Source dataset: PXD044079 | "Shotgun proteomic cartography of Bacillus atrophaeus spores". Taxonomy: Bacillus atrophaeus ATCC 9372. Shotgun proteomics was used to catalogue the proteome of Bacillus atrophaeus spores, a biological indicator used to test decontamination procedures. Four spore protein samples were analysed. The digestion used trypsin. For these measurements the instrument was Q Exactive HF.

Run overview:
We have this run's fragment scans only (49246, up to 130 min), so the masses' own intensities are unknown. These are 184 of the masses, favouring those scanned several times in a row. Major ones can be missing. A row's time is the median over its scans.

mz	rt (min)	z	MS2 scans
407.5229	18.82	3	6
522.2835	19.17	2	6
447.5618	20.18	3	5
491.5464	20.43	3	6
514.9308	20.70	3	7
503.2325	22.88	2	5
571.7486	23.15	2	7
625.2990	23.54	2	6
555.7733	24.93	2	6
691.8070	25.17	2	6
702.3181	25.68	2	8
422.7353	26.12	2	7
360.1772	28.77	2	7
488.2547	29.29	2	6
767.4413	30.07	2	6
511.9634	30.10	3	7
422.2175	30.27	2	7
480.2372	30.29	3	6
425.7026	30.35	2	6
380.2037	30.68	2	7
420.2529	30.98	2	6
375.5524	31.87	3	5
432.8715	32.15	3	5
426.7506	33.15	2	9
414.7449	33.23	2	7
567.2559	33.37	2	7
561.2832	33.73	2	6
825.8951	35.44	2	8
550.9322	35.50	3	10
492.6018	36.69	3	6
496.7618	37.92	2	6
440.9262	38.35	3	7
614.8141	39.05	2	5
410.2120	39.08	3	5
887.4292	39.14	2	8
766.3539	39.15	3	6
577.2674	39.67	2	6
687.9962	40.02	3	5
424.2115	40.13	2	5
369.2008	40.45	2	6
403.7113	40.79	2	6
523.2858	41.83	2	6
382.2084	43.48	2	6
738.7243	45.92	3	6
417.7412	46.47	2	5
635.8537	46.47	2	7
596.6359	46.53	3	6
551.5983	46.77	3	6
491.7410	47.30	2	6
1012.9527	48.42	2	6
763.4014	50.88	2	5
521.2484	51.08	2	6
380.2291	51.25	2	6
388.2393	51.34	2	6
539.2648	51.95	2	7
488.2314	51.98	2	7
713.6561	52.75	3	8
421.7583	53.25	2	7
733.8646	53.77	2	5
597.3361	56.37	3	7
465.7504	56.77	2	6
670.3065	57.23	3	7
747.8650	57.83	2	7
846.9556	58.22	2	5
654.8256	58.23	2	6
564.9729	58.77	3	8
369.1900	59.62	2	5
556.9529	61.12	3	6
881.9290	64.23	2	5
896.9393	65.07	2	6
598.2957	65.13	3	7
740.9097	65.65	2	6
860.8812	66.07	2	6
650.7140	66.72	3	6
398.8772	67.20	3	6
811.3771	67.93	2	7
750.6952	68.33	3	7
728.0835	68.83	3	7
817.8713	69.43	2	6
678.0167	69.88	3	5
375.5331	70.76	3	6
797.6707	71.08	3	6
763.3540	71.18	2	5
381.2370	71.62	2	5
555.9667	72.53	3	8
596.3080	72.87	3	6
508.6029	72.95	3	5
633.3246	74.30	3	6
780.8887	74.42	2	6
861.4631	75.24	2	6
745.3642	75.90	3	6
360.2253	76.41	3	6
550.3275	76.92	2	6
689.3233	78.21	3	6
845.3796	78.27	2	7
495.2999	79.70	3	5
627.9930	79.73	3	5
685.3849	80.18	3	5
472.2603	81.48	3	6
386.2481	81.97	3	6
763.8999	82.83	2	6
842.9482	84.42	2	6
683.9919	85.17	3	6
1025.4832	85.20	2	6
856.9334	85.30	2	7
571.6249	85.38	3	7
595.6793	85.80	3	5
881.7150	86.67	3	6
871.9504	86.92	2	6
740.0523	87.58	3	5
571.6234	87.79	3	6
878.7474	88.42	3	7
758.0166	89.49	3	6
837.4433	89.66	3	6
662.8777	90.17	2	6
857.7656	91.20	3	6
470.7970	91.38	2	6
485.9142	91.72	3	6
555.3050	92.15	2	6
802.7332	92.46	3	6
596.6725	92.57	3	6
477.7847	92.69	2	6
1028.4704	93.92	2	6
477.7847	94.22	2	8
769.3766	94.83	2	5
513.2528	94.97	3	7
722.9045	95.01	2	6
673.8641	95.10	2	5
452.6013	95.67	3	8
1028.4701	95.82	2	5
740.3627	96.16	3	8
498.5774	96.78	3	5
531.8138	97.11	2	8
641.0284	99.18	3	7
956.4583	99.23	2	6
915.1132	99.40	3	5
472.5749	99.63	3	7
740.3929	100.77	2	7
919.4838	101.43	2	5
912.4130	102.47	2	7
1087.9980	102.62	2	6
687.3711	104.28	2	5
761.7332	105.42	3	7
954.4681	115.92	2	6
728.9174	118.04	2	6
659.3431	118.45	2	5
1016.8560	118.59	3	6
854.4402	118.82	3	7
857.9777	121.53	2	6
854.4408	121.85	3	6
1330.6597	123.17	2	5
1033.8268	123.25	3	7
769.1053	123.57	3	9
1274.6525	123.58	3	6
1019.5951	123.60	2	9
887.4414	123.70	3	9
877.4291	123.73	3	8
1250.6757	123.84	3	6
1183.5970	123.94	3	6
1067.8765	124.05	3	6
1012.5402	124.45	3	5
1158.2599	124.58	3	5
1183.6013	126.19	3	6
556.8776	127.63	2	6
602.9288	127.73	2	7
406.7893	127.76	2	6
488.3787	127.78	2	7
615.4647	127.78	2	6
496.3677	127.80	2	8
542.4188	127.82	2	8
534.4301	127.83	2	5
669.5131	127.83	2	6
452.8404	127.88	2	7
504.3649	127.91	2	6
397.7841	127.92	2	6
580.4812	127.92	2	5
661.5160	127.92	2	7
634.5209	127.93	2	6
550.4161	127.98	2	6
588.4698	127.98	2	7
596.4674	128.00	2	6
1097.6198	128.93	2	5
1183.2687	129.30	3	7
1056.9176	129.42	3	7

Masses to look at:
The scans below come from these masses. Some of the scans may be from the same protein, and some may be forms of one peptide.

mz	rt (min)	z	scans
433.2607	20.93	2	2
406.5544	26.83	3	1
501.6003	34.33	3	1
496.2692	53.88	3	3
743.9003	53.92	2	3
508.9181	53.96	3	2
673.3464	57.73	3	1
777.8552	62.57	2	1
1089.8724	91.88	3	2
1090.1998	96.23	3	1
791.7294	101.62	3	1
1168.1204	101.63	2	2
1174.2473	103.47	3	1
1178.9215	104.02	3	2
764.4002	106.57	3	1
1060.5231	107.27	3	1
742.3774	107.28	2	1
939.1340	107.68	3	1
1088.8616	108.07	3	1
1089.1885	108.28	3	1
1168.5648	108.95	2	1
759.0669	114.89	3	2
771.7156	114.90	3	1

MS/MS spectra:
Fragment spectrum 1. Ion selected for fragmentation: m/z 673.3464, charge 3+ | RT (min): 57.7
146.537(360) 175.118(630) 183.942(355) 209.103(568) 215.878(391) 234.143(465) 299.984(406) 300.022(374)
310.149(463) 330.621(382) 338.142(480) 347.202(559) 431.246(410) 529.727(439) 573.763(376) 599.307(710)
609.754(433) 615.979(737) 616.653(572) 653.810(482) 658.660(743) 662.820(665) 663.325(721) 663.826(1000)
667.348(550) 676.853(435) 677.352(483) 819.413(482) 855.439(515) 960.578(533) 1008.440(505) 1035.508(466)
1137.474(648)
Candidate sequences:
- TAHAGVEPEKGISAITIASK plus a calcium ion in place of two protons (+37.947 Da), site not determined (low, 40%)
Source protein: Deacylase (BATR1942_10265, A0ABM5LYL4), if the peptide is right
Fragment matches: 234.143 (y2), 310.149 (b3), 529.727 (b10^2+), 615.979 (y18^3+), 676.853 (y13^2+), 677.352 (y13^2+ M+1), 819.413 (y16^2+), 960.578 (y10)

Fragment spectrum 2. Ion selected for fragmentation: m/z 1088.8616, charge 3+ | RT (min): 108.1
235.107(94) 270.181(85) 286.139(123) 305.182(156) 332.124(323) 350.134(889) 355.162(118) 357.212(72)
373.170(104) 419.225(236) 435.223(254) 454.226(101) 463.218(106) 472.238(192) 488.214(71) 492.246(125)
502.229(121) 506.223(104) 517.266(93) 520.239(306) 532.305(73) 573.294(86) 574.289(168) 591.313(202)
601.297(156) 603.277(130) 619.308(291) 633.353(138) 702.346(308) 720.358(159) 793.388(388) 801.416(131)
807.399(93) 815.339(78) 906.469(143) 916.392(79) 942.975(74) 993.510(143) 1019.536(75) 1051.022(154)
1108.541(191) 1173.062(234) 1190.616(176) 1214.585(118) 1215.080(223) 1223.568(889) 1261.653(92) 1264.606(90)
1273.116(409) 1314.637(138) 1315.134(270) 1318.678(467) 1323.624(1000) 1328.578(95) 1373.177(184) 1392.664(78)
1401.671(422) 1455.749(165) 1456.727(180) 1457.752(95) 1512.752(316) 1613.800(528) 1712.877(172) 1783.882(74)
Candidate sequences:
- FSDLGVTVTEDDTTAVTGHGAGNLIC(cam)TLNGTK (high, 99%)
Source protein: Deacylase (BATR1942_10265, A0ABM5LYL4)
Fragment matches: 235.107 (b2), 270.181 (LGV internal), 286.139 (DLG internal), 305.182 (y3), 332.124 (b3-18), 350.134 (b3), 357.212 (GVTV internal), 373.170 (SDLG internal), 419.225 (y4), 435.223 (a4), 463.218 (b4), 492.246 (a5), 502.229 (b5-18), 520.239 (b5), 532.305 (y5), 591.313 (a6), 601.297 (b6-18), 619.308 (b6), 633.353 (y6), 702.346 (b7-18), 720.358 (b7), 793.388 (y7), 801.416 (b8-18), 807.399 (y16^2+), 906.469 (y8), 942.975 (y19^2+), 993.510 (y20^2+), 1019.536 (y9), 1051.022 (y21^2+), 1108.541 (y22^2+), 1173.062 (y23^2+), 1190.616 (y11), 1214.585 (y24-18^2+), 1215.080 (y24-17^2+), 1223.568 (y24^2+), 1261.653 (y12), 1264.606 (y25-17^2+), 1273.116 (y25^2+), 1314.637 (y26-18^2+), 1315.134 (y26-17^2+), 1318.678 (y13), 1323.624 (y26^2+), 1373.177 (y27^2+), 1392.664 (y28-18^2+), 1401.671 (y28^2+), 1455.749 (y14), 1512.752 (y15), 1613.800 (y16), 1712.877 (y17), 1783.882 (y18)

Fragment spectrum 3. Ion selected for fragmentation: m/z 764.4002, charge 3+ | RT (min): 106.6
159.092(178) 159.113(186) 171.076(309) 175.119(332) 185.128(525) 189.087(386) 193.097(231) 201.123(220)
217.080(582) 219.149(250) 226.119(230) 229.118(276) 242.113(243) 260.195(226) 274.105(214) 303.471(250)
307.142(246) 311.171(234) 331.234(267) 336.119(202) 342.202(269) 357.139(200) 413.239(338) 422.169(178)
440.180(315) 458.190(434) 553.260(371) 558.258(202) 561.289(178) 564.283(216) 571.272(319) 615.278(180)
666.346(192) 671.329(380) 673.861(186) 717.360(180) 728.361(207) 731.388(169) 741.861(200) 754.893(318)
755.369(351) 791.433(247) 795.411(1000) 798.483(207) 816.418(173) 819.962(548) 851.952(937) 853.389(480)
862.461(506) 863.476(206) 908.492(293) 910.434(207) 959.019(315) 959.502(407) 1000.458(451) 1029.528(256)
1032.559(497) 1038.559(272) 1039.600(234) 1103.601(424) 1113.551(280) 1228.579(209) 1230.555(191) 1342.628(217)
Candidate sequences:
- TDGTTILGADDKAGLAAM(ox)LEAIK (high, 99%)
Source protein: Deacylase (BATR1942_10265, A0ABM5LYL4)
Fragment matches: 189.087 (a2), 217.080 (b2), 260.195 (y2), 274.105 (b3), 331.234 (y3), 357.139 (b4-18), 458.190 (b5-18), 571.272 (b6-18), 673.861 (y13^2+), 731.388 (y14^2+), 741.861 (b16-18^2+), 791.433 (y7), 795.411 (y16^2+), 851.952 (y17^2+), 862.461 (y8), 908.492 (y18^2+), 959.019 (y19^2+), 1029.528 (y21-17^2+), 1032.559 (y10), 1103.601 (y11)

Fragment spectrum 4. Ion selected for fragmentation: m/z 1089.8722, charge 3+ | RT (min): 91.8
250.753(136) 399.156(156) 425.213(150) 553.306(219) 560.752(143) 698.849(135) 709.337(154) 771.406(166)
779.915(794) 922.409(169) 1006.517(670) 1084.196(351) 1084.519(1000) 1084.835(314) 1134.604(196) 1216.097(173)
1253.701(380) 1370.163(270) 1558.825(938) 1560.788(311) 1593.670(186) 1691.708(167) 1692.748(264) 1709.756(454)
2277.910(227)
Candidate sequences:
- QADTIYFTSHMDTVVPGNGVKPTVENGYVK (low, 60%)
Source protein: Deacylase (BATR1942_10265, A0ABM5LYL4), if the peptide is right
Fragment matches: 399.156 (b4-17), 425.213 (PGNGV internal), 553.306 (PGNGVK internal), 709.337 (y6), 771.406 (y15-17^2+), 779.915 (y15^2+), 922.409 (b8-18), 1006.517 (y9), 1084.196 (parent-17^3+), 1134.604 (y10), 1370.163 (y25^2+), 1558.825 (y15), 1593.670 (b14-17), 1692.748 (b15-17), 1709.756 (b15)

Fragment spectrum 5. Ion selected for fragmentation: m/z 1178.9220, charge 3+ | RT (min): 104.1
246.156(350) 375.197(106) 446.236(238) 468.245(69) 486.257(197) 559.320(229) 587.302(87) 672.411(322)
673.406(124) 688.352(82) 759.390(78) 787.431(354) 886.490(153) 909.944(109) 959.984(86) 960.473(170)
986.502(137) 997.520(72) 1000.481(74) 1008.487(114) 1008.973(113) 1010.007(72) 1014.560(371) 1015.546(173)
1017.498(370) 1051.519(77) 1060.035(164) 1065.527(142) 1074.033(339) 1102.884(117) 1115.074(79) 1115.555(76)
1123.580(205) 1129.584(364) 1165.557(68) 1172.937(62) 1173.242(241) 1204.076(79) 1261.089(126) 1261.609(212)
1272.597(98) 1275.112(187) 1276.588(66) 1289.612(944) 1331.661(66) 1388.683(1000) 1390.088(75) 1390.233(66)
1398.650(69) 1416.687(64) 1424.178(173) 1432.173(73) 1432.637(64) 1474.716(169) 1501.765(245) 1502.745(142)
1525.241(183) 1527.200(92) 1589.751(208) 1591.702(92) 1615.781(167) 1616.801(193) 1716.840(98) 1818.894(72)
Candidate sequences:
- IDKETTANIGRFEGGTQTNIVC(cam)DQVDILAEAR (high, 99%)
Source protein: Deacylase (BATR1942_10265, A0ABM5LYL4)
Fragment matches: 246.156 (y2), 375.197 (y3), 446.236 (y4), 468.245 (b4-18), 486.257 (b4), 559.320 (y5), 587.302 (b5), 672.411 (y6), 688.352 (b6), 759.390 (b7), 787.431 (y7), 886.490 (y8), 909.944 (b17^2+), 960.473 (b18^2+), 986.502 (b9), 997.520 (y9-17), 1008.487 (b19-18^2+), 1008.973 (b19-17^2+), 1014.560 (y9), 1017.498 (b19^2+), 1065.527 (b20-17^2+), 1074.033 (b20^2+), 1102.884 (y30^3+), 1115.074 (b21-17^2+), 1123.580 (b21^2+), 1129.584 (y10), 1172.937 (parent-18^3+), 1173.242 (parent-17^3+), 1261.089 (b23^2+), 1272.597 (y11-17), 1275.112 (y23^2+), 1289.612 (y11), 1331.661 (y24^2+), 1388.683 (y12), 1424.178 (y26^2+), 1432.173 (b26^2+), 1474.716 (y27^2+), 1501.765 (y13), 1525.241 (y28^2+), 1589.751 (y29^2+), 1615.781 (y14), 1716.840 (y15), 1818.894 (b17)

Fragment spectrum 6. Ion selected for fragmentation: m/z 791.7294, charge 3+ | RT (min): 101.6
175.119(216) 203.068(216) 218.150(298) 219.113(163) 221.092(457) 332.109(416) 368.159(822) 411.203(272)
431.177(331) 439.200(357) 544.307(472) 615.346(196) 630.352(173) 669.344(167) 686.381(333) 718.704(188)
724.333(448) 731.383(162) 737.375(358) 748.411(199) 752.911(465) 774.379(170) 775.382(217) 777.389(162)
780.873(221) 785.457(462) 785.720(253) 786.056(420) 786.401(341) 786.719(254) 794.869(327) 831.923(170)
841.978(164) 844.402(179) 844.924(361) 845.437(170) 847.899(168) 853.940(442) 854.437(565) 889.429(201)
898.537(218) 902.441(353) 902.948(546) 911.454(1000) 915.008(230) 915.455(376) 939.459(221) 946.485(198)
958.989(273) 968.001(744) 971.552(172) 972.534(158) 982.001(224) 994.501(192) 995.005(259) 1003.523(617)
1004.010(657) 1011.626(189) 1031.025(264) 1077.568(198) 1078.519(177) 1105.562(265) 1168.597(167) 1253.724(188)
Candidate sequences:
- YGFALDSDGKVGNIIVAAPTQAK, carrying a calcium ion in place of two protons (+37.947 Da) at an undetermined site (fairly high, 90%)
Source protein: Deacylase (BATR1942_10265, A0ABM5LYL4)
Fragment matches: 203.068 (DS internal), 218.150 (y2), 219.113 (FA internal), 221.092 (b2), 368.159 (b3), 411.203 (a4), 439.200 (b4), 544.307 (y5), 615.346 (y6), 669.344 (y20^3+), 686.381 (y7), 737.375 (y22^3+), 785.457 (y8), 785.720 (parent-18^3+), 786.056 (parent-17^3+), 794.869 (b15^2+), 844.402 (b16^2+), 845.437 (y17-17^2+), 853.940 (y17^2+), 854.437 (y17^2+ M+1), 898.537 (y9), 902.441 (y18-18^2+), 902.948 (y18-17^2+), 911.454 (y18^2+), 958.989 (y19-18^2+), 968.001 (y19^2+), 994.501 (y20-18^2+), 995.005 (y20-17^2+), 1003.523 (y20^2+), 1011.626 (y10), 1078.519 (b21^2+), 1105.562 (y22^2+)

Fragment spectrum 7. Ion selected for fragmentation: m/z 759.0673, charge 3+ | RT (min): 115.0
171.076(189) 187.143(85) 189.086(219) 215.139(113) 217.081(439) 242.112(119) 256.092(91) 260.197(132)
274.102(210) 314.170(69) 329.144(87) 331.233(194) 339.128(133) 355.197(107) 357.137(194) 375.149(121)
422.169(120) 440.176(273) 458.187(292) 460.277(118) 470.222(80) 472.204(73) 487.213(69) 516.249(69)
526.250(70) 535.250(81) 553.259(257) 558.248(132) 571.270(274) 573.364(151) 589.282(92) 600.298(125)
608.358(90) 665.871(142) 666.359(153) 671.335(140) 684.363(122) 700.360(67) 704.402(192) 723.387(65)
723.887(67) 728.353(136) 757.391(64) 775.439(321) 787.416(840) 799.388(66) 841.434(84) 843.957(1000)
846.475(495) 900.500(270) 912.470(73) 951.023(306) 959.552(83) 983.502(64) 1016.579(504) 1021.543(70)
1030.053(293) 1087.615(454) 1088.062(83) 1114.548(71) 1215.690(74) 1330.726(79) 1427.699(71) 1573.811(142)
Against scan 3, this peptide measures about 16.00 Da lighter. Shared peaks include scan 3's b2, b3, y2 and y3. Shifted by that mass, divided by the ion's charge: scan 3's y7 to 775.439, y8 to 846.475, y10 to 1016.579, y11 to 1087.615, y13^2+ to 665.871.
Candidate sequences:
- TDGTTILGADDKAGLAAMLEAIK (high, 99%)
Source protein: Deacylase (BATR1942_10265, A0ABM5LYL4)
Fragment matches: 187.143 (TI-28 internal), 189.086 (a2), 215.139 (TI internal), 217.081 (b2), 256.092 (b3-18), 260.197 (y2), 274.102 (b3), 314.170 (LEA internal), 331.233 (y3), 357.137 (b4-18), 375.149 (b4), 458.187 (b5-18), 460.277 (y4), 571.270 (b6-18), 573.364 (y5), 589.282 (b6), 608.358 (y12^2+), 665.871 (y13^2+), 684.363 (b7-18), 704.402 (y6), 723.387 (y14^2+), 723.887 (y14^2+ M+1), 775.439 (y7), 787.416 (y16^2+), 843.957 (y17^2+), 846.475 (y8), 900.500 (y18^2+), 951.023 (y19^2+), 959.552 (y9), 1016.579 (y10), 1021.543 (y21-17^2+), 1030.053 (y21^2+), 1087.615 (y11), 1330.726 (y13), 1573.811 (y16)

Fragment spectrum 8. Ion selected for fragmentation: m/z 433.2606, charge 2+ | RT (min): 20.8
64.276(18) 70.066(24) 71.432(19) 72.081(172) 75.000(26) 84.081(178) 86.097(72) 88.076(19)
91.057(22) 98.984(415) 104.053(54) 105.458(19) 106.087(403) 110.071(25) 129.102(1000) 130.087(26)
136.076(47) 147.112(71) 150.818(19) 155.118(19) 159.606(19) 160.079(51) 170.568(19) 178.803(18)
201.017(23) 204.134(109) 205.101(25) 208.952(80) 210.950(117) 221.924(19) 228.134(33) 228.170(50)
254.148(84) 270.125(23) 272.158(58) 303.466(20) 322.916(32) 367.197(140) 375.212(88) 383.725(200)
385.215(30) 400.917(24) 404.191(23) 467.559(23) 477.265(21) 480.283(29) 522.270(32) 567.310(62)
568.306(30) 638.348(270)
Candidate sequences:
- VKASIYGK (high, 99%)
Source protein: Deacylase (BATR1942_10265, A0ABM5LYL4)
Fragment matches: 72.081 (V immonium), 84.081 (K-17 immonium), 86.097 (L/I immonium), 129.102 (y1-18), 130.087 (y1-17), 136.076 (Y immonium), 147.112 (y1), 204.134 (y2), 228.170 (b2), 254.148 (ASI-18 internal), 272.158 (ASI internal), 367.197 (y3), 375.212 (y7-17^2+), 383.725 (y7^2+), 480.283 (y4), 567.310 (y5), 638.348 (y6)

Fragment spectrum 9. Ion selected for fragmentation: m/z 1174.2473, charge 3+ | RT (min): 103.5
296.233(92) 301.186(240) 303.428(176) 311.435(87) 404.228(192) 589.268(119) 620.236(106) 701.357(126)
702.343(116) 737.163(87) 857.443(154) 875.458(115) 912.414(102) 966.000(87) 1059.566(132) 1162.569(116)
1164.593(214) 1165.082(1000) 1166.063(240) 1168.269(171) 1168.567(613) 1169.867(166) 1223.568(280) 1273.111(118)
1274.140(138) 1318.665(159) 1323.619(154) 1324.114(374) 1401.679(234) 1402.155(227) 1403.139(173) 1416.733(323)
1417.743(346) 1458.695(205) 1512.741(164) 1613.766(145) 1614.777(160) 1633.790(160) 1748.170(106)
Compared with scan 2, this peptide measures about 256.16 Da heavier. The peaks in common include that scan's y13, y15, y24^2+, y25^2+, y26^2+ and y28^2+. Moved by the same mass: that scan's b6 to 875.458 (b8 here).
Candidate sequences:
- QKFSDLGVTVTEDDTTAVTGHGAGNLIC(cam)TLNGTK (low, 60%)
Source protein: Deacylase (BATR1942_10265, A0ABM5LYL4), if the peptide is right
Fragment matches: 404.228 (b3), 589.268 (b5-17), 701.357 (b6-18), 702.343 (b6-17), 857.443 (b8-18), 875.458 (b8), 1166.063 (b23^2+), 1168.567 (parent-17^3+), 1223.568 (y24^2+), 1273.111 (y25^2+), 1318.665 (y13), 1323.619 (y26^2+), 1324.114 (y26^2+ M+1), 1401.679 (y28^2+), 1512.741 (y15)

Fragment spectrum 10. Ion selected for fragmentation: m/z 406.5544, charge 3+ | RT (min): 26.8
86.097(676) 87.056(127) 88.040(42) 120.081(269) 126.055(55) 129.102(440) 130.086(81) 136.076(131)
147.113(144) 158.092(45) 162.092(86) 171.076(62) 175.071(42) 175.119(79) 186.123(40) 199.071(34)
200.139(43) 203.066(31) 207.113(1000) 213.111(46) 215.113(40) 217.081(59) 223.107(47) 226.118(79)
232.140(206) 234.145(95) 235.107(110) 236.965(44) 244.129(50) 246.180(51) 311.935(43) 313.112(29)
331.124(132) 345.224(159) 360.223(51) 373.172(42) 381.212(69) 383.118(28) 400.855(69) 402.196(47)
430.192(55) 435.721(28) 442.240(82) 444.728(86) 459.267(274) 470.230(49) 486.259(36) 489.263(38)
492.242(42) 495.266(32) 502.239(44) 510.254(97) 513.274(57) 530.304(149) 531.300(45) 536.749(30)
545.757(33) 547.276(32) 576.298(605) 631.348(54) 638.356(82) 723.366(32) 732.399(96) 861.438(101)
Candidate sequences:
- IDKETTANIGR (high, 99%)
Source protein: Deacylase (BATR1942_10265, A0ABM5LYL4)
Fragment matches: 86.097 (L/I immonium), 87.056 (N immonium), 88.040 (D immonium), 158.092 (y1-17), 175.119 (y1), 215.113 (y2-17), 232.140 (y2), 345.224 (y3), 373.172 (DKE internal), 442.240 (y4-17), 459.267 (y4), 486.259 (b4), 495.266 (y9^2+), 513.274 (y5-17), 530.304 (y5), 631.348 (y6), 732.399 (y7), 861.438 (y8)
Probable co-eluting peptide: SFSENVK, charge 2, m/z 405.70; its peaks: 147.113 (y1), 235.107 (b2), 246.180 (y2), 360.223 (y3), 489.263 (y4), 576.298 (y5), 723.366 (y6)

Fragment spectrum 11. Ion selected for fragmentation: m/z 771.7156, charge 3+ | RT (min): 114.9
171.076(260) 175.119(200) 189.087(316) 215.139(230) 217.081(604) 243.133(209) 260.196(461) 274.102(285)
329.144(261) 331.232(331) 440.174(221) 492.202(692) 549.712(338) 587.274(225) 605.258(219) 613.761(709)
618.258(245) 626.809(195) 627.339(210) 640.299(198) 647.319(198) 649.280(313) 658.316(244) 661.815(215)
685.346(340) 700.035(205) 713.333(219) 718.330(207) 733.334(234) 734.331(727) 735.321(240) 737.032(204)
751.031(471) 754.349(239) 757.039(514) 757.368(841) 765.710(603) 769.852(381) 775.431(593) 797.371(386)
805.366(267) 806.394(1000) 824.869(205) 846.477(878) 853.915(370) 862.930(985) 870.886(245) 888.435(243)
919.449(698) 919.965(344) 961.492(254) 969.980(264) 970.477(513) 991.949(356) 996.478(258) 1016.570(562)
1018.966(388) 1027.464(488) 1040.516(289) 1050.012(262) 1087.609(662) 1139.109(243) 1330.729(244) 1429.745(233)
Against scan 7, the neutral mass is about 37.94 Da heavier. The peaks in common include that scan's b3, y2, y3, y7, y8, y10, y11 and y13. Moved by the same mass, divided by the ion's charge: that scan's y16^2+ to 806.394, y17^2+ to 862.930, y19^2+ to 969.980.
Candidate sequences:
- TDGTTILGADDKAGLAAMLEAIK and a calcium ion in place of two protons (+37.947 Da), position not fixed by the fragments (fairly high, 90%)
Source protein: Deacylase (BATR1942_10265, A0ABM5LYL4)
Fragment matches: 189.087 (a2), 215.139 (TI internal), 217.081 (b2), 243.133 (LE internal), 260.196 (y2), 274.102 (b3), 331.232 (y3), 613.761 (b12^2+), 649.280 (b13^2+), 734.331 (b15^2+), 765.710 (parent-18^3+), 769.852 (b16^2+), 775.431 (y7), 797.371 (y16-18^2+), 805.366 (b17^2+), 806.394 (y16^2+), 846.477 (y8), 853.915 (y17-18^2+), 862.930 (y17^2+), 870.886 (b18^2+), 961.492 (y19-17^2+), 969.980 (y19^2+), 970.477 (y19^2+ M+1), 991.949 (b20^2+), 1016.570 (y10), 1018.966 (b21-17^2+), 1027.464 (b21^2+), 1040.516 (y21-17^2+), 1087.609 (y11), 1330.729 (y13)

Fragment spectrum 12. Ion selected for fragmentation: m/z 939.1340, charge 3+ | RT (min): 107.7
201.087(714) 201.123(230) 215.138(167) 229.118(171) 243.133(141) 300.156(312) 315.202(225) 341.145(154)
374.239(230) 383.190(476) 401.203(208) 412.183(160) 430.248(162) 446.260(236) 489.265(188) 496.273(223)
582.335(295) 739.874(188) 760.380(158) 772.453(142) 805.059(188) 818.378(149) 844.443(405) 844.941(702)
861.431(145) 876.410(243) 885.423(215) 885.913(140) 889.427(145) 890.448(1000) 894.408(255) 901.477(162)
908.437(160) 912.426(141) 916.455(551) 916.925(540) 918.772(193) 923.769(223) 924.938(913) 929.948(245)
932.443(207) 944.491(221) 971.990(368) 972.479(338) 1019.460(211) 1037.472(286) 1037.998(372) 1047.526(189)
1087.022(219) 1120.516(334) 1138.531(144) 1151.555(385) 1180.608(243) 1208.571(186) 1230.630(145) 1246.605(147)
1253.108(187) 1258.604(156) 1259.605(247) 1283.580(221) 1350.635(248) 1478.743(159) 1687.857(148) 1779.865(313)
Candidate sequences:
- AEVTIEVMYPGFKYQDGDQVVEVAK (high, 99%)
Source protein: Deacylase (BATR1942_10265, A0ABM5LYL4)
Fragment matches: 201.087 (b2), 201.123 (y2-17), 300.156 (b3), 383.190 (b4-18), 401.203 (b4), 446.260 (y4), 496.273 (b5-18), 739.874 (y13^2+), 772.453 (y7), 890.448 (y16^2+), 944.491 (y9), 971.990 (y17^2+), 1087.022 (y19^2+), 1151.555 (y20^2+), 1258.604 (y22^2+), 1350.635 (y12), 1478.743 (y13), 1779.865 (y16)

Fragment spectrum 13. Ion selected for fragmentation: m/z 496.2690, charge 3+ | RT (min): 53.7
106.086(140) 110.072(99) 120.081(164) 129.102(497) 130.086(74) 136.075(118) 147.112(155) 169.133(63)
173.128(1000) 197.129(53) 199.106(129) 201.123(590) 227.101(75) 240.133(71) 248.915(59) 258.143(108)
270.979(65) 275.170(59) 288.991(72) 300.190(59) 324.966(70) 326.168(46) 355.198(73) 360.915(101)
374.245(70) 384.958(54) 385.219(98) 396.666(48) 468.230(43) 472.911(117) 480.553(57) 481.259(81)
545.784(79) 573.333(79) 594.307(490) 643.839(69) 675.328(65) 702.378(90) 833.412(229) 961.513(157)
Candidate sequences:
- SLVPEKMEAQVQK (high, 99%)
Source protein: Deacylase (BATR1942_10265, A0ABM5LYL4)
Fragment matches: 129.102 (y1-18), 130.086 (y1-17), 147.112 (y1), 169.133 (VP-28 internal), 173.128 (a2), 197.129 (VP internal), 199.106 (PE-28 internal), 201.123 (b2), 227.101 (PE internal), 258.143 (y2-17), 275.170 (y2), 300.190 (b3), 326.168 (VPE internal), 355.198 (PEK internal), 374.245 (y3), 481.259 (y8^2+), 545.784 (y9^2+), 573.333 (y5), 594.307 (y10^2+), 643.839 (y11^2+), 702.378 (y6), 833.412 (y7), 961.513 (y8)

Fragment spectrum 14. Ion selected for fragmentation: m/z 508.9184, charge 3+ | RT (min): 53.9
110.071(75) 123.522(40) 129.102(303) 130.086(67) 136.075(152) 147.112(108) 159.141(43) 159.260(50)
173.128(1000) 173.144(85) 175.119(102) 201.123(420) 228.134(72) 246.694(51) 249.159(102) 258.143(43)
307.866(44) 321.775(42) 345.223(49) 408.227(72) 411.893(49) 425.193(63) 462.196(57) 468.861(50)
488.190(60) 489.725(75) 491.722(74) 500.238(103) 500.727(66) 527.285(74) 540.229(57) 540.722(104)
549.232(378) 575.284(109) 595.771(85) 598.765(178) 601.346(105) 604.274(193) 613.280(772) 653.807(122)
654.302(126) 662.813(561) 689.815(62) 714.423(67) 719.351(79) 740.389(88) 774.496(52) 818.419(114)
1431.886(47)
Candidate sequences:
- SLVPEKMEAQVQK + a calcium ion in place of two protons (+37.947 Da) (site open) (low, 40%)
Source protein: Deacylase (BATR1942_10265, A0ABM5LYL4), if the peptide is right
Fragment matches: 129.102 (y1-18), 130.086 (y1-17), 147.112 (y1), 173.128 (a2), 201.123 (b2), 228.134 (QV internal), 258.143 (y2-17), 491.722 (y8-17^2+), 604.274 (y10-18^2+), 613.280 (y10^2+), 653.807 (y11-18^2+), 654.302 (y11-17^2+), 662.813 (y11^2+), 689.815 (b12^2+), 719.351 (y12^2+)

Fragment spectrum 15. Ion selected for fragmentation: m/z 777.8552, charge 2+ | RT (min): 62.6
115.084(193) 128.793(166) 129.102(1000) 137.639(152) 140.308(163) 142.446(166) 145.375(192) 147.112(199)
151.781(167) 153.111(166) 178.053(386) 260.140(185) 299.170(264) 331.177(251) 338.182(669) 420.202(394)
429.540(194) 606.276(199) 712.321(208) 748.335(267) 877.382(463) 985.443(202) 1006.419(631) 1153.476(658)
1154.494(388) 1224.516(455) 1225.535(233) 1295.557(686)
Candidate sequences:
- MKAAFEEAAADMGGR (high, 99%)
Source protein: Deacylase (BATR1942_10265, A0ABM5LYL4)
Fragment matches: 260.140 (b2), 331.177 (b3), 420.202 (y4), 712.321 (y14^2+), 748.335 (y8), 877.382 (y9), 1006.419 (y10), 1153.476 (y11), 1224.516 (y12), 1295.557 (y13)

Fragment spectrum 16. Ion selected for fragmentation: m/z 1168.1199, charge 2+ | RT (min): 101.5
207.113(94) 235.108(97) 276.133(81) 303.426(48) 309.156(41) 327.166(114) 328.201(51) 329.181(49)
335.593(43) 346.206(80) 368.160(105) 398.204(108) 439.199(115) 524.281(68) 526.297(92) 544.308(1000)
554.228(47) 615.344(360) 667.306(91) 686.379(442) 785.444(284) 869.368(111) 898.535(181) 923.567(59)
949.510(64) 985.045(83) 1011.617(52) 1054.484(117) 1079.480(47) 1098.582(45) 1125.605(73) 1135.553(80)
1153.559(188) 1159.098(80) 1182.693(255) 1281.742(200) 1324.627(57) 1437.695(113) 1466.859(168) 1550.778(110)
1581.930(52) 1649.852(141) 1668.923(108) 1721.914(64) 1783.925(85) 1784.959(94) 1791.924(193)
Compared with scan 6, this peptide measures about 37.94 Da lighter. The peaks in common include that scan's b3, b4, y5, y6, y7, y8, y9 and y10.
Candidate sequences:
- YGFALDSDGKVGNIIVAAPTQAK (high, 99%)
Source protein: Deacylase (BATR1942_10265, A0ABM5LYL4)
Fragment matches: 276.133 (GFA internal), 309.156 (PTQ-18 internal), 327.166 (PTQ internal), 329.181 (y3-17), 346.206 (y3), 368.160 (b3), 398.204 (APTQ internal), 439.199 (b4), 526.297 (y5-18), 544.308 (y5), 615.344 (y6), 667.306 (b6), 686.379 (y7), 785.444 (y8), 869.368 (b8), 898.535 (y9), 1011.617 (y10), 1054.484 (b10), 1135.553 (b11-18), 1153.559 (b11), 1159.098 (parent-18^2+), 1182.693 (y12), 1281.742 (y13), 1324.627 (b13), 1437.695 (b14), 1466.859 (y15), 1550.778 (b15), 1649.852 (b16), 1668.923 (y17), 1783.925 (y18), 1791.924 (b18)

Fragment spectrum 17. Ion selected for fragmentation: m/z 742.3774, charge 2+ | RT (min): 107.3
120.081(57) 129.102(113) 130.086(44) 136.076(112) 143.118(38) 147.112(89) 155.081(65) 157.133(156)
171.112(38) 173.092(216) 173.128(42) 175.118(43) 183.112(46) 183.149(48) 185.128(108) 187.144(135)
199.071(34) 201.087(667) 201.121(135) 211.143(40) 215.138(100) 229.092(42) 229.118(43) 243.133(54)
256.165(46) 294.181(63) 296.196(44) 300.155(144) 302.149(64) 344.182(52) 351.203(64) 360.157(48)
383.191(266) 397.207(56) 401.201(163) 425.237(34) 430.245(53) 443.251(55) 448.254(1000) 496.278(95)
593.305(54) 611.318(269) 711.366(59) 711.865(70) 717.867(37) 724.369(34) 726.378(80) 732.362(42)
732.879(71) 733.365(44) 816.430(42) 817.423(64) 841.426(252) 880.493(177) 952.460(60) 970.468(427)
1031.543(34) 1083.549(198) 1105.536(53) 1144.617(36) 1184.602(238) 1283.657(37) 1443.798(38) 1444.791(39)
Compared with scan 12, this peptide measures about 1331.64 Da lighter. Recurring here: that scan's b2, b3 and b4.
Candidate sequences:
- AEVTIEVMYPGFK (high, 99%)
Source protein: Deacylase (BATR1942_10265, A0ABM5LYL4)
Fragment matches: 120.081 (F immonium), 129.102 (y1-18), 130.086 (y1-17), 136.076 (Y immonium), 147.112 (y1), 155.081 (PG internal), 173.092 (a2), 187.144 (TI-28 internal), 201.087 (b2), 215.138 (TI internal), 229.118 (EV internal), 243.133 (IE internal), 294.181 (y2), 300.155 (b3), 302.149 (PGF internal), 344.182 (TIE internal), 351.203 (y3), 360.157 (EVM internal), 383.191 (b4-18), 401.201 (b4), 430.245 (y4-18), 443.251 (EVTI internal), 448.254 (y4), 496.278 (b5-18), 611.318 (y5), 733.365 (parent-18^2+), 841.426 (y7), 952.460 (y8-18), 970.468 (y8), 1083.549 (y9), 1184.602 (y10), 1283.657 (y11)

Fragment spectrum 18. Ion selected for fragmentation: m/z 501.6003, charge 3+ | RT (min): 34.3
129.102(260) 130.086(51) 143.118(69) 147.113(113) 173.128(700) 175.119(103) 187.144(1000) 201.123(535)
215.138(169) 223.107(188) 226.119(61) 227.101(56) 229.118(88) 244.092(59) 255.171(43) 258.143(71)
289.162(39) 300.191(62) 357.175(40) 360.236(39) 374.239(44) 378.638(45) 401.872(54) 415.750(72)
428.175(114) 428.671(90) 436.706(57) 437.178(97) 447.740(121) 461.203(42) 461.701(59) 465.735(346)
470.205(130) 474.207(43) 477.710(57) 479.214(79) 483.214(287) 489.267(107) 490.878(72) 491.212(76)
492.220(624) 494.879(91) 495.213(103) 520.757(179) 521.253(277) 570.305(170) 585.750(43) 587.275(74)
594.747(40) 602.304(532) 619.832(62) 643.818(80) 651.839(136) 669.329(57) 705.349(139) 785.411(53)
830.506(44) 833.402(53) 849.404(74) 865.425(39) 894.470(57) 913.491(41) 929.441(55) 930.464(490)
Relative to scan 13, this peptide measures about 15.99 Da heavier. Recurring here: that scan's b2, b3, y1 and y3. Moved by the same mass, divided by the ion's charge: scan 13's y7 to 849.404, y10^2+ to 602.304, y11^2+ to 651.839.
Candidate sequences:
- SLVPEKM(ox)EAQVQK (high, 99%)
Source protein: Deacylase (BATR1942_10265, A0ABM5LYL4)
Fragment matches: 129.102 (y1-18), 130.086 (y1-17), 147.113 (y1), 173.128 (a2), 201.123 (b2), 258.143 (y2-17), 300.191 (b3), 374.239 (y3), 401.872 (y10^3+), 465.735 (b8^2+), 570.305 (y10-64^2+), 602.304 (y10^2+), 651.839 (y11^2+), 785.411 (y7-64), 849.404 (y7), 930.464 (b8)

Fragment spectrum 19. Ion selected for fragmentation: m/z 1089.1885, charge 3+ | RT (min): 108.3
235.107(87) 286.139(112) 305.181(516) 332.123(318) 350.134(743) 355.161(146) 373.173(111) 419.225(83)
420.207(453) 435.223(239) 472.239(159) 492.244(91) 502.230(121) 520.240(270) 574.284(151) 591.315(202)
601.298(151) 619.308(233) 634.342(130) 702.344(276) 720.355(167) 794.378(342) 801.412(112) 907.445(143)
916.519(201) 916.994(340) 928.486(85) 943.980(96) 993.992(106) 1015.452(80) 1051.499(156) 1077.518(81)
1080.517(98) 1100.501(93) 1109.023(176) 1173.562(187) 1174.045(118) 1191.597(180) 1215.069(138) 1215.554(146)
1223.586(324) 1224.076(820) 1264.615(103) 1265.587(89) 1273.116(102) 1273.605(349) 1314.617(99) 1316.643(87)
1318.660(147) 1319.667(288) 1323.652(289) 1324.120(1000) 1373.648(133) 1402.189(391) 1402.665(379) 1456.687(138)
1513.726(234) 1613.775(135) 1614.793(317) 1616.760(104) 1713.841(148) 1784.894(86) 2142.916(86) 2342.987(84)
Relative to scan 2, the neutral mass is about 0.98 Da heavier. Recurring here: scan 2's b2, b3, b5, b6, b7 and y3. Moved by the same mass: scan 2's y4 to 420.207, y6 to 634.342, y7 to 794.378, y8 to 907.445, y11 to 1191.597.
Candidate sequences:
- FSDLGVTVTEDDTTAVTGHGAGNLIC(cam)TLN(deam)GTK (high, 98%)
Source protein: Deacylase (BATR1942_10265, A0ABM5LYL4)
Fragment matches: 235.107 (b2), 286.139 (DLG internal), 305.181 (y3), 332.123 (b3-18), 350.134 (b3), 373.173 (SDLG internal), 420.207 (y4), 492.244 (a5), 502.230 (b5-18), 520.240 (b5), 591.315 (a6), 601.298 (b6-18), 619.308 (b6), 634.342 (y6), 702.344 (b7-18), 720.355 (b7), 794.378 (y7), 801.412 (b8-18), 907.445 (y8), 993.992 (y20^2+), 1051.499 (y21^2+), 1100.501 (y22-17^2+), 1109.023 (y22^2+), 1173.562 (y23^2+), 1191.597 (y11), 1215.069 (y24-18^2+), 1215.554 (y24-17^2+), 1224.076 (y24^2+), 1264.615 (y25-18^2+), 1273.605 (y25^2+), 1319.667 (y13), 1324.120 (y26^2+), 1373.648 (y27^2+), 1402.189 (y28^2+), 1513.726 (y15), 1614.793 (y16), 1713.841 (y17), 1784.894 (y18)

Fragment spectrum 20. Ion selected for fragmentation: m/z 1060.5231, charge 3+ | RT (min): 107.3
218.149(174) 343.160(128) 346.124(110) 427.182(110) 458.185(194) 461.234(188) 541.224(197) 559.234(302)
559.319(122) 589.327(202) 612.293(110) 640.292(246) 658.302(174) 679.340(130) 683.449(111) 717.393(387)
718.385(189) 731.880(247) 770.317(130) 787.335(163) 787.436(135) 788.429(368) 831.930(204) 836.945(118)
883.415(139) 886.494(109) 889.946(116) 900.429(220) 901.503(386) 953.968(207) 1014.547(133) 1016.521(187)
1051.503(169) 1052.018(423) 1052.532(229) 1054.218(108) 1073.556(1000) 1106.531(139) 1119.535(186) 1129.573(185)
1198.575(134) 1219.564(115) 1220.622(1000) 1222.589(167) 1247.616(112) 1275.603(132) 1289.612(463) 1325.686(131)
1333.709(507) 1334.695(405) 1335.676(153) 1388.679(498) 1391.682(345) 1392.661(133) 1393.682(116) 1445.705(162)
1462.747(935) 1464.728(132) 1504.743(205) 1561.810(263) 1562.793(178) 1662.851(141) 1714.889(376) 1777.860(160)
Candidate sequences:
- ETTANIGRFEGGTQTNIVC(cam)DQVDILAEAR with an M+1 precursor (medium, 80%)
- ETTANIGRFEGGTQTN(deam)IVC(cam)DQVDILAEAR (very low, 10%)
Source protein: Deacylase (BATR1942_10265, A0ABM5LYL4)
Fragment matches (best match): 559.319 (y5), 612.293 (b6-18), 787.436 (y7), 886.494 (y8), 1014.547 (y9), 1119.535 (b10), 1129.573 (y10), 1289.612 (y11), 1388.679 (y12), 1393.682 (b26-18^2+)

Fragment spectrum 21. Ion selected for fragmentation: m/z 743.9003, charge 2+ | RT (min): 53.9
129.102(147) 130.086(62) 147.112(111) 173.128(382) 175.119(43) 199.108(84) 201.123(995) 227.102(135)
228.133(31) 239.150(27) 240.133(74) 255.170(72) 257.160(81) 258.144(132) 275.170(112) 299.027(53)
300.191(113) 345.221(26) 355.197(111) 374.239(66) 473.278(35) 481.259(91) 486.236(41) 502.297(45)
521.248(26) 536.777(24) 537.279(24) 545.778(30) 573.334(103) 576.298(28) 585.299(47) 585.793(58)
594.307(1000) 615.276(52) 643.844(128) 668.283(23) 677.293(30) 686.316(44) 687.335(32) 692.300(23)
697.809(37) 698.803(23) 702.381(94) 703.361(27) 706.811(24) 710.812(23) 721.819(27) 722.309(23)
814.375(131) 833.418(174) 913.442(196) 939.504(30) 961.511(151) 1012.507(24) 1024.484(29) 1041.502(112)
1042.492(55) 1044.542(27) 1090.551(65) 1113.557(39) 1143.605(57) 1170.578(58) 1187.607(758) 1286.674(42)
Same neutral mass as scan 13, at another charge and at about the same time. Shared peaks include scan 13's y5, y6, y7, y8, y8^2+, y9^2+, y10^2+ and y11^2+.
Candidate sequences:
- SLVPEKMEAQVQK (high, 99%)
Source protein: Deacylase (BATR1942_10265, A0ABM5LYL4)
Fragment matches: 129.102 (y1-18), 130.086 (y1-17), 147.112 (y1), 173.128 (a2), 199.108 (PE-28 internal), 201.123 (b2), 227.102 (PE internal), 228.133 (QV internal), 257.160 (y2-18), 258.144 (y2-17), 275.170 (y2), 300.191 (b3), 355.197 (PEK internal), 374.239 (y3), 481.259 (y8^2+), 486.236 (PEKM internal), 502.297 (y4), 536.777 (y9-18^2+), 537.279 (y9-18^2+ M+1), 545.778 (y9^2+), 573.334 (y5), 585.299 (y10-18^2+), 585.793 (y10-17^2+), 594.307 (y10^2+), 615.276 (PEKME internal), 643.844 (y11^2+), 686.316 (PEKMEA internal), 702.381 (y6), 833.418 (y7), 961.511 (y8), 1090.551 (y9), 1113.557 (b10), 1170.578 (y10-17), 1187.607 (y10), 1286.674 (y11)

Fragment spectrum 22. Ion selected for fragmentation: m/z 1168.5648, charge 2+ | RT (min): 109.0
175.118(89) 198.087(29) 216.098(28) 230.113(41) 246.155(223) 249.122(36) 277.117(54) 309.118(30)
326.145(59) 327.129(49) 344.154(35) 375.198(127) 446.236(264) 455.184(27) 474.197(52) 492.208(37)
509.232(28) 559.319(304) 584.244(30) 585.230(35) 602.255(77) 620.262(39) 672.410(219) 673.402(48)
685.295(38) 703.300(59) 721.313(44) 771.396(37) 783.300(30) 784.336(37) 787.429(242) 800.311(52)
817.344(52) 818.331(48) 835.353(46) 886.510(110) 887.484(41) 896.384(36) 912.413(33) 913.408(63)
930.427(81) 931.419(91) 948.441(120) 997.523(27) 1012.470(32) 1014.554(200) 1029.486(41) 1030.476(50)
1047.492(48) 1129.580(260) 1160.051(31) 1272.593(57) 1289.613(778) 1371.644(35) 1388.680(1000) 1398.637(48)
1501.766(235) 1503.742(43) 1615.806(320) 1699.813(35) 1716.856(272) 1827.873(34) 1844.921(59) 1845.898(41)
Compared with scan 5, this peptide measures about 1198.63 Da lighter. Shared peaks include scan 5's y7, y9, y10, y11, y12, y13, y14 and y15. Moved by the same mass: that scan's b17 to 620.262 (b6 here).
Candidate sequences:
- FEGGTQTNIVC(cam)DQVDILAEAR (high, 99%)
Source protein: Deacylase (BATR1942_10265, A0ABM5LYL4)
Fragment matches: 175.118 (y1), 198.087 (TN-18 internal), 216.098 (TN internal), 230.113 (TQ internal), 246.155 (y2), 249.122 (a2), 277.117 (b2), 326.145 (QTN-18 internal), 344.154 (QTN internal), 375.198 (y3), 446.236 (y4), 474.197 (b5-18), 492.208 (b5), 559.319 (y5), 602.255 (b6-18), 620.262 (b6), 703.300 (b7-18), 721.313 (b7), 787.429 (y7), 817.344 (b8-18), 818.331 (b8-17), 835.353 (b8), 930.427 (b9-18), 931.419 (b9-17), 948.441 (b9), 997.523 (y9-17), 1014.554 (y9), 1030.476 (b10-17), 1129.580 (y10), 1160.051 (parent-17^2+), 1272.593 (y11-17), 1289.613 (y11), 1371.644 (y12-17), 1388.680 (y12), 1501.766 (y13), 1615.806 (y14), 1699.813 (y15-17), 1716.856 (y15), 1827.873 (y16-17), 1844.921 (y16)

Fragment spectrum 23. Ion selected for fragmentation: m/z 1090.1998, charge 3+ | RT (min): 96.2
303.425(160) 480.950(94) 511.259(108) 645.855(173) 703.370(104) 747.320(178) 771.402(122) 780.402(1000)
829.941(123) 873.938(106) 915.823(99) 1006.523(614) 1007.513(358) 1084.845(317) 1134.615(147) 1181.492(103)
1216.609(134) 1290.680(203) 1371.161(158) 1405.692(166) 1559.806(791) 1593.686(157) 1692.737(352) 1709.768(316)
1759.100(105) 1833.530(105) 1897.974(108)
Candidate sequences:
- QADTIYFTSHMDTVVPGN(deam)GVKPTVENGYVK (low, 60%)
Source protein: Deacylase (BATR1942_10265, A0ABM5LYL4), if the peptide is right
Fragment matches: 645.855 (y12^2+), 703.370 (y13^2+), 747.320 (b13-18^2+), 771.402 (y15-18^2+), 780.402 (y15^2+), 829.941 (y16^2+), 1006.523 (y9), 1134.615 (y10), 1559.806 (y15), 1593.686 (b14-17), 1709.768 (b15)

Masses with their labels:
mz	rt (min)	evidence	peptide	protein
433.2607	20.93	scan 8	VKASIYGK	Deacylase (A0ABM5LYL4)
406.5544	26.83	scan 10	IDKETTANIGR	Deacylase (A0ABM5LYL4)
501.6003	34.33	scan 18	SLVPEKM(ox)EAQVQK	Deacylase (A0ABM5LYL4)
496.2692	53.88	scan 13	SLVPEKMEAQVQK	Deacylase (A0ABM5LYL4)
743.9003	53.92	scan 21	SLVPEKMEAQVQK	Deacylase (A0ABM5LYL4)
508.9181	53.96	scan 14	SLVPEKMEAQVQK + a calcium ion in place of two protons (+37.947 Da) (site open) (only a guess)	Deacylase (A0ABM5LYL4), if the peptide is right
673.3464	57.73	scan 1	TAHAGVEPEKGISAITIASK and a calcium ion in place of two protons (+37.947 Da), position not fixed by the fragments (only a guess)	Deacylase (A0ABM5LYL4), if the peptide is right
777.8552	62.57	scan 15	MKAAFEEAAADMGGR	Deacylase (A0ABM5LYL4)
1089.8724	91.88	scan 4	QADTIYFTSHMDTVVPGNGVKPTVENGYVK (uncertain)	Deacylase (A0ABM5LYL4), if the peptide is right
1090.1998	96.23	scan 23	QADTIYFTSHMDTVVPGN(deam)GVKPTVENGYVK (uncertain)	Deacylase (A0ABM5LYL4), if the peptide is right
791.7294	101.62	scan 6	YGFALDSDGKVGNIIVAAPTQAK with a calcium ion in place of two protons (+37.947 Da) (unlocalised)	Deacylase (A0ABM5LYL4)
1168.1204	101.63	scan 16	YGFALDSDGKVGNIIVAAPTQAK	Deacylase (A0ABM5LYL4)
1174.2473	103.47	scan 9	QKFSDLGVTVTEDDTTAVTGHGAGNLIC(cam)TLNGTK (uncertain)	Deacylase (A0ABM5LYL4), if the peptide is right
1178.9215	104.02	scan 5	IDKETTANIGRFEGGTQTNIVC(cam)DQVDILAEAR	Deacylase (A0ABM5LYL4)
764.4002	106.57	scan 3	TDGTTILGADDKAGLAAM(ox)LEAIK	Deacylase (A0ABM5LYL4)
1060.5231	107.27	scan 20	ETTANIGRFEGGTQTNIVC(cam)DQVDILAEAR with an M+1 precursor (uncertain)	Deacylase (A0ABM5LYL4)
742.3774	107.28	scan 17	AEVTIEVMYPGFK	Deacylase (A0ABM5LYL4)
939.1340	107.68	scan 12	AEVTIEVMYPGFKYQDGDQVVEVAK	Deacylase (A0ABM5LYL4)
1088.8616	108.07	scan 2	FSDLGVTVTEDDTTAVTGHGAGNLIC(cam)TLNGTK	Deacylase (A0ABM5LYL4)
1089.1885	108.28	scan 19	FSDLGVTVTEDDTTAVTGHGAGNLIC(cam)TLN(deam)GTK	Deacylase (A0ABM5LYL4)
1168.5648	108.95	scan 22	FEGGTQTNIVC(cam)DQVDILAEAR	Deacylase (A0ABM5LYL4)
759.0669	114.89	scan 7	TDGTTILGADDKAGLAAMLEAIK	Deacylase (A0ABM5LYL4)
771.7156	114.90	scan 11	TDGTTILGADDKAGLAAMLEAIK + a calcium ion in place of two protons (+37.947 Da) (site open)	Deacylase (A0ABM5LYL4)

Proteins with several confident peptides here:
- Scans 2, 3, 5, 6, 7, 8, 10, 11, 12, 13, 15, 16, 17, 18, 19, 20, 21 and 22: 12 peptides of Deacylase (BATR1942_10265, A0ABM5LYL4). These scans cover residues 35-66, 97-119, 158-188 and 218-302 of its 371 residues. Scans 1, 4, 9, 14 and 23 may belong here too.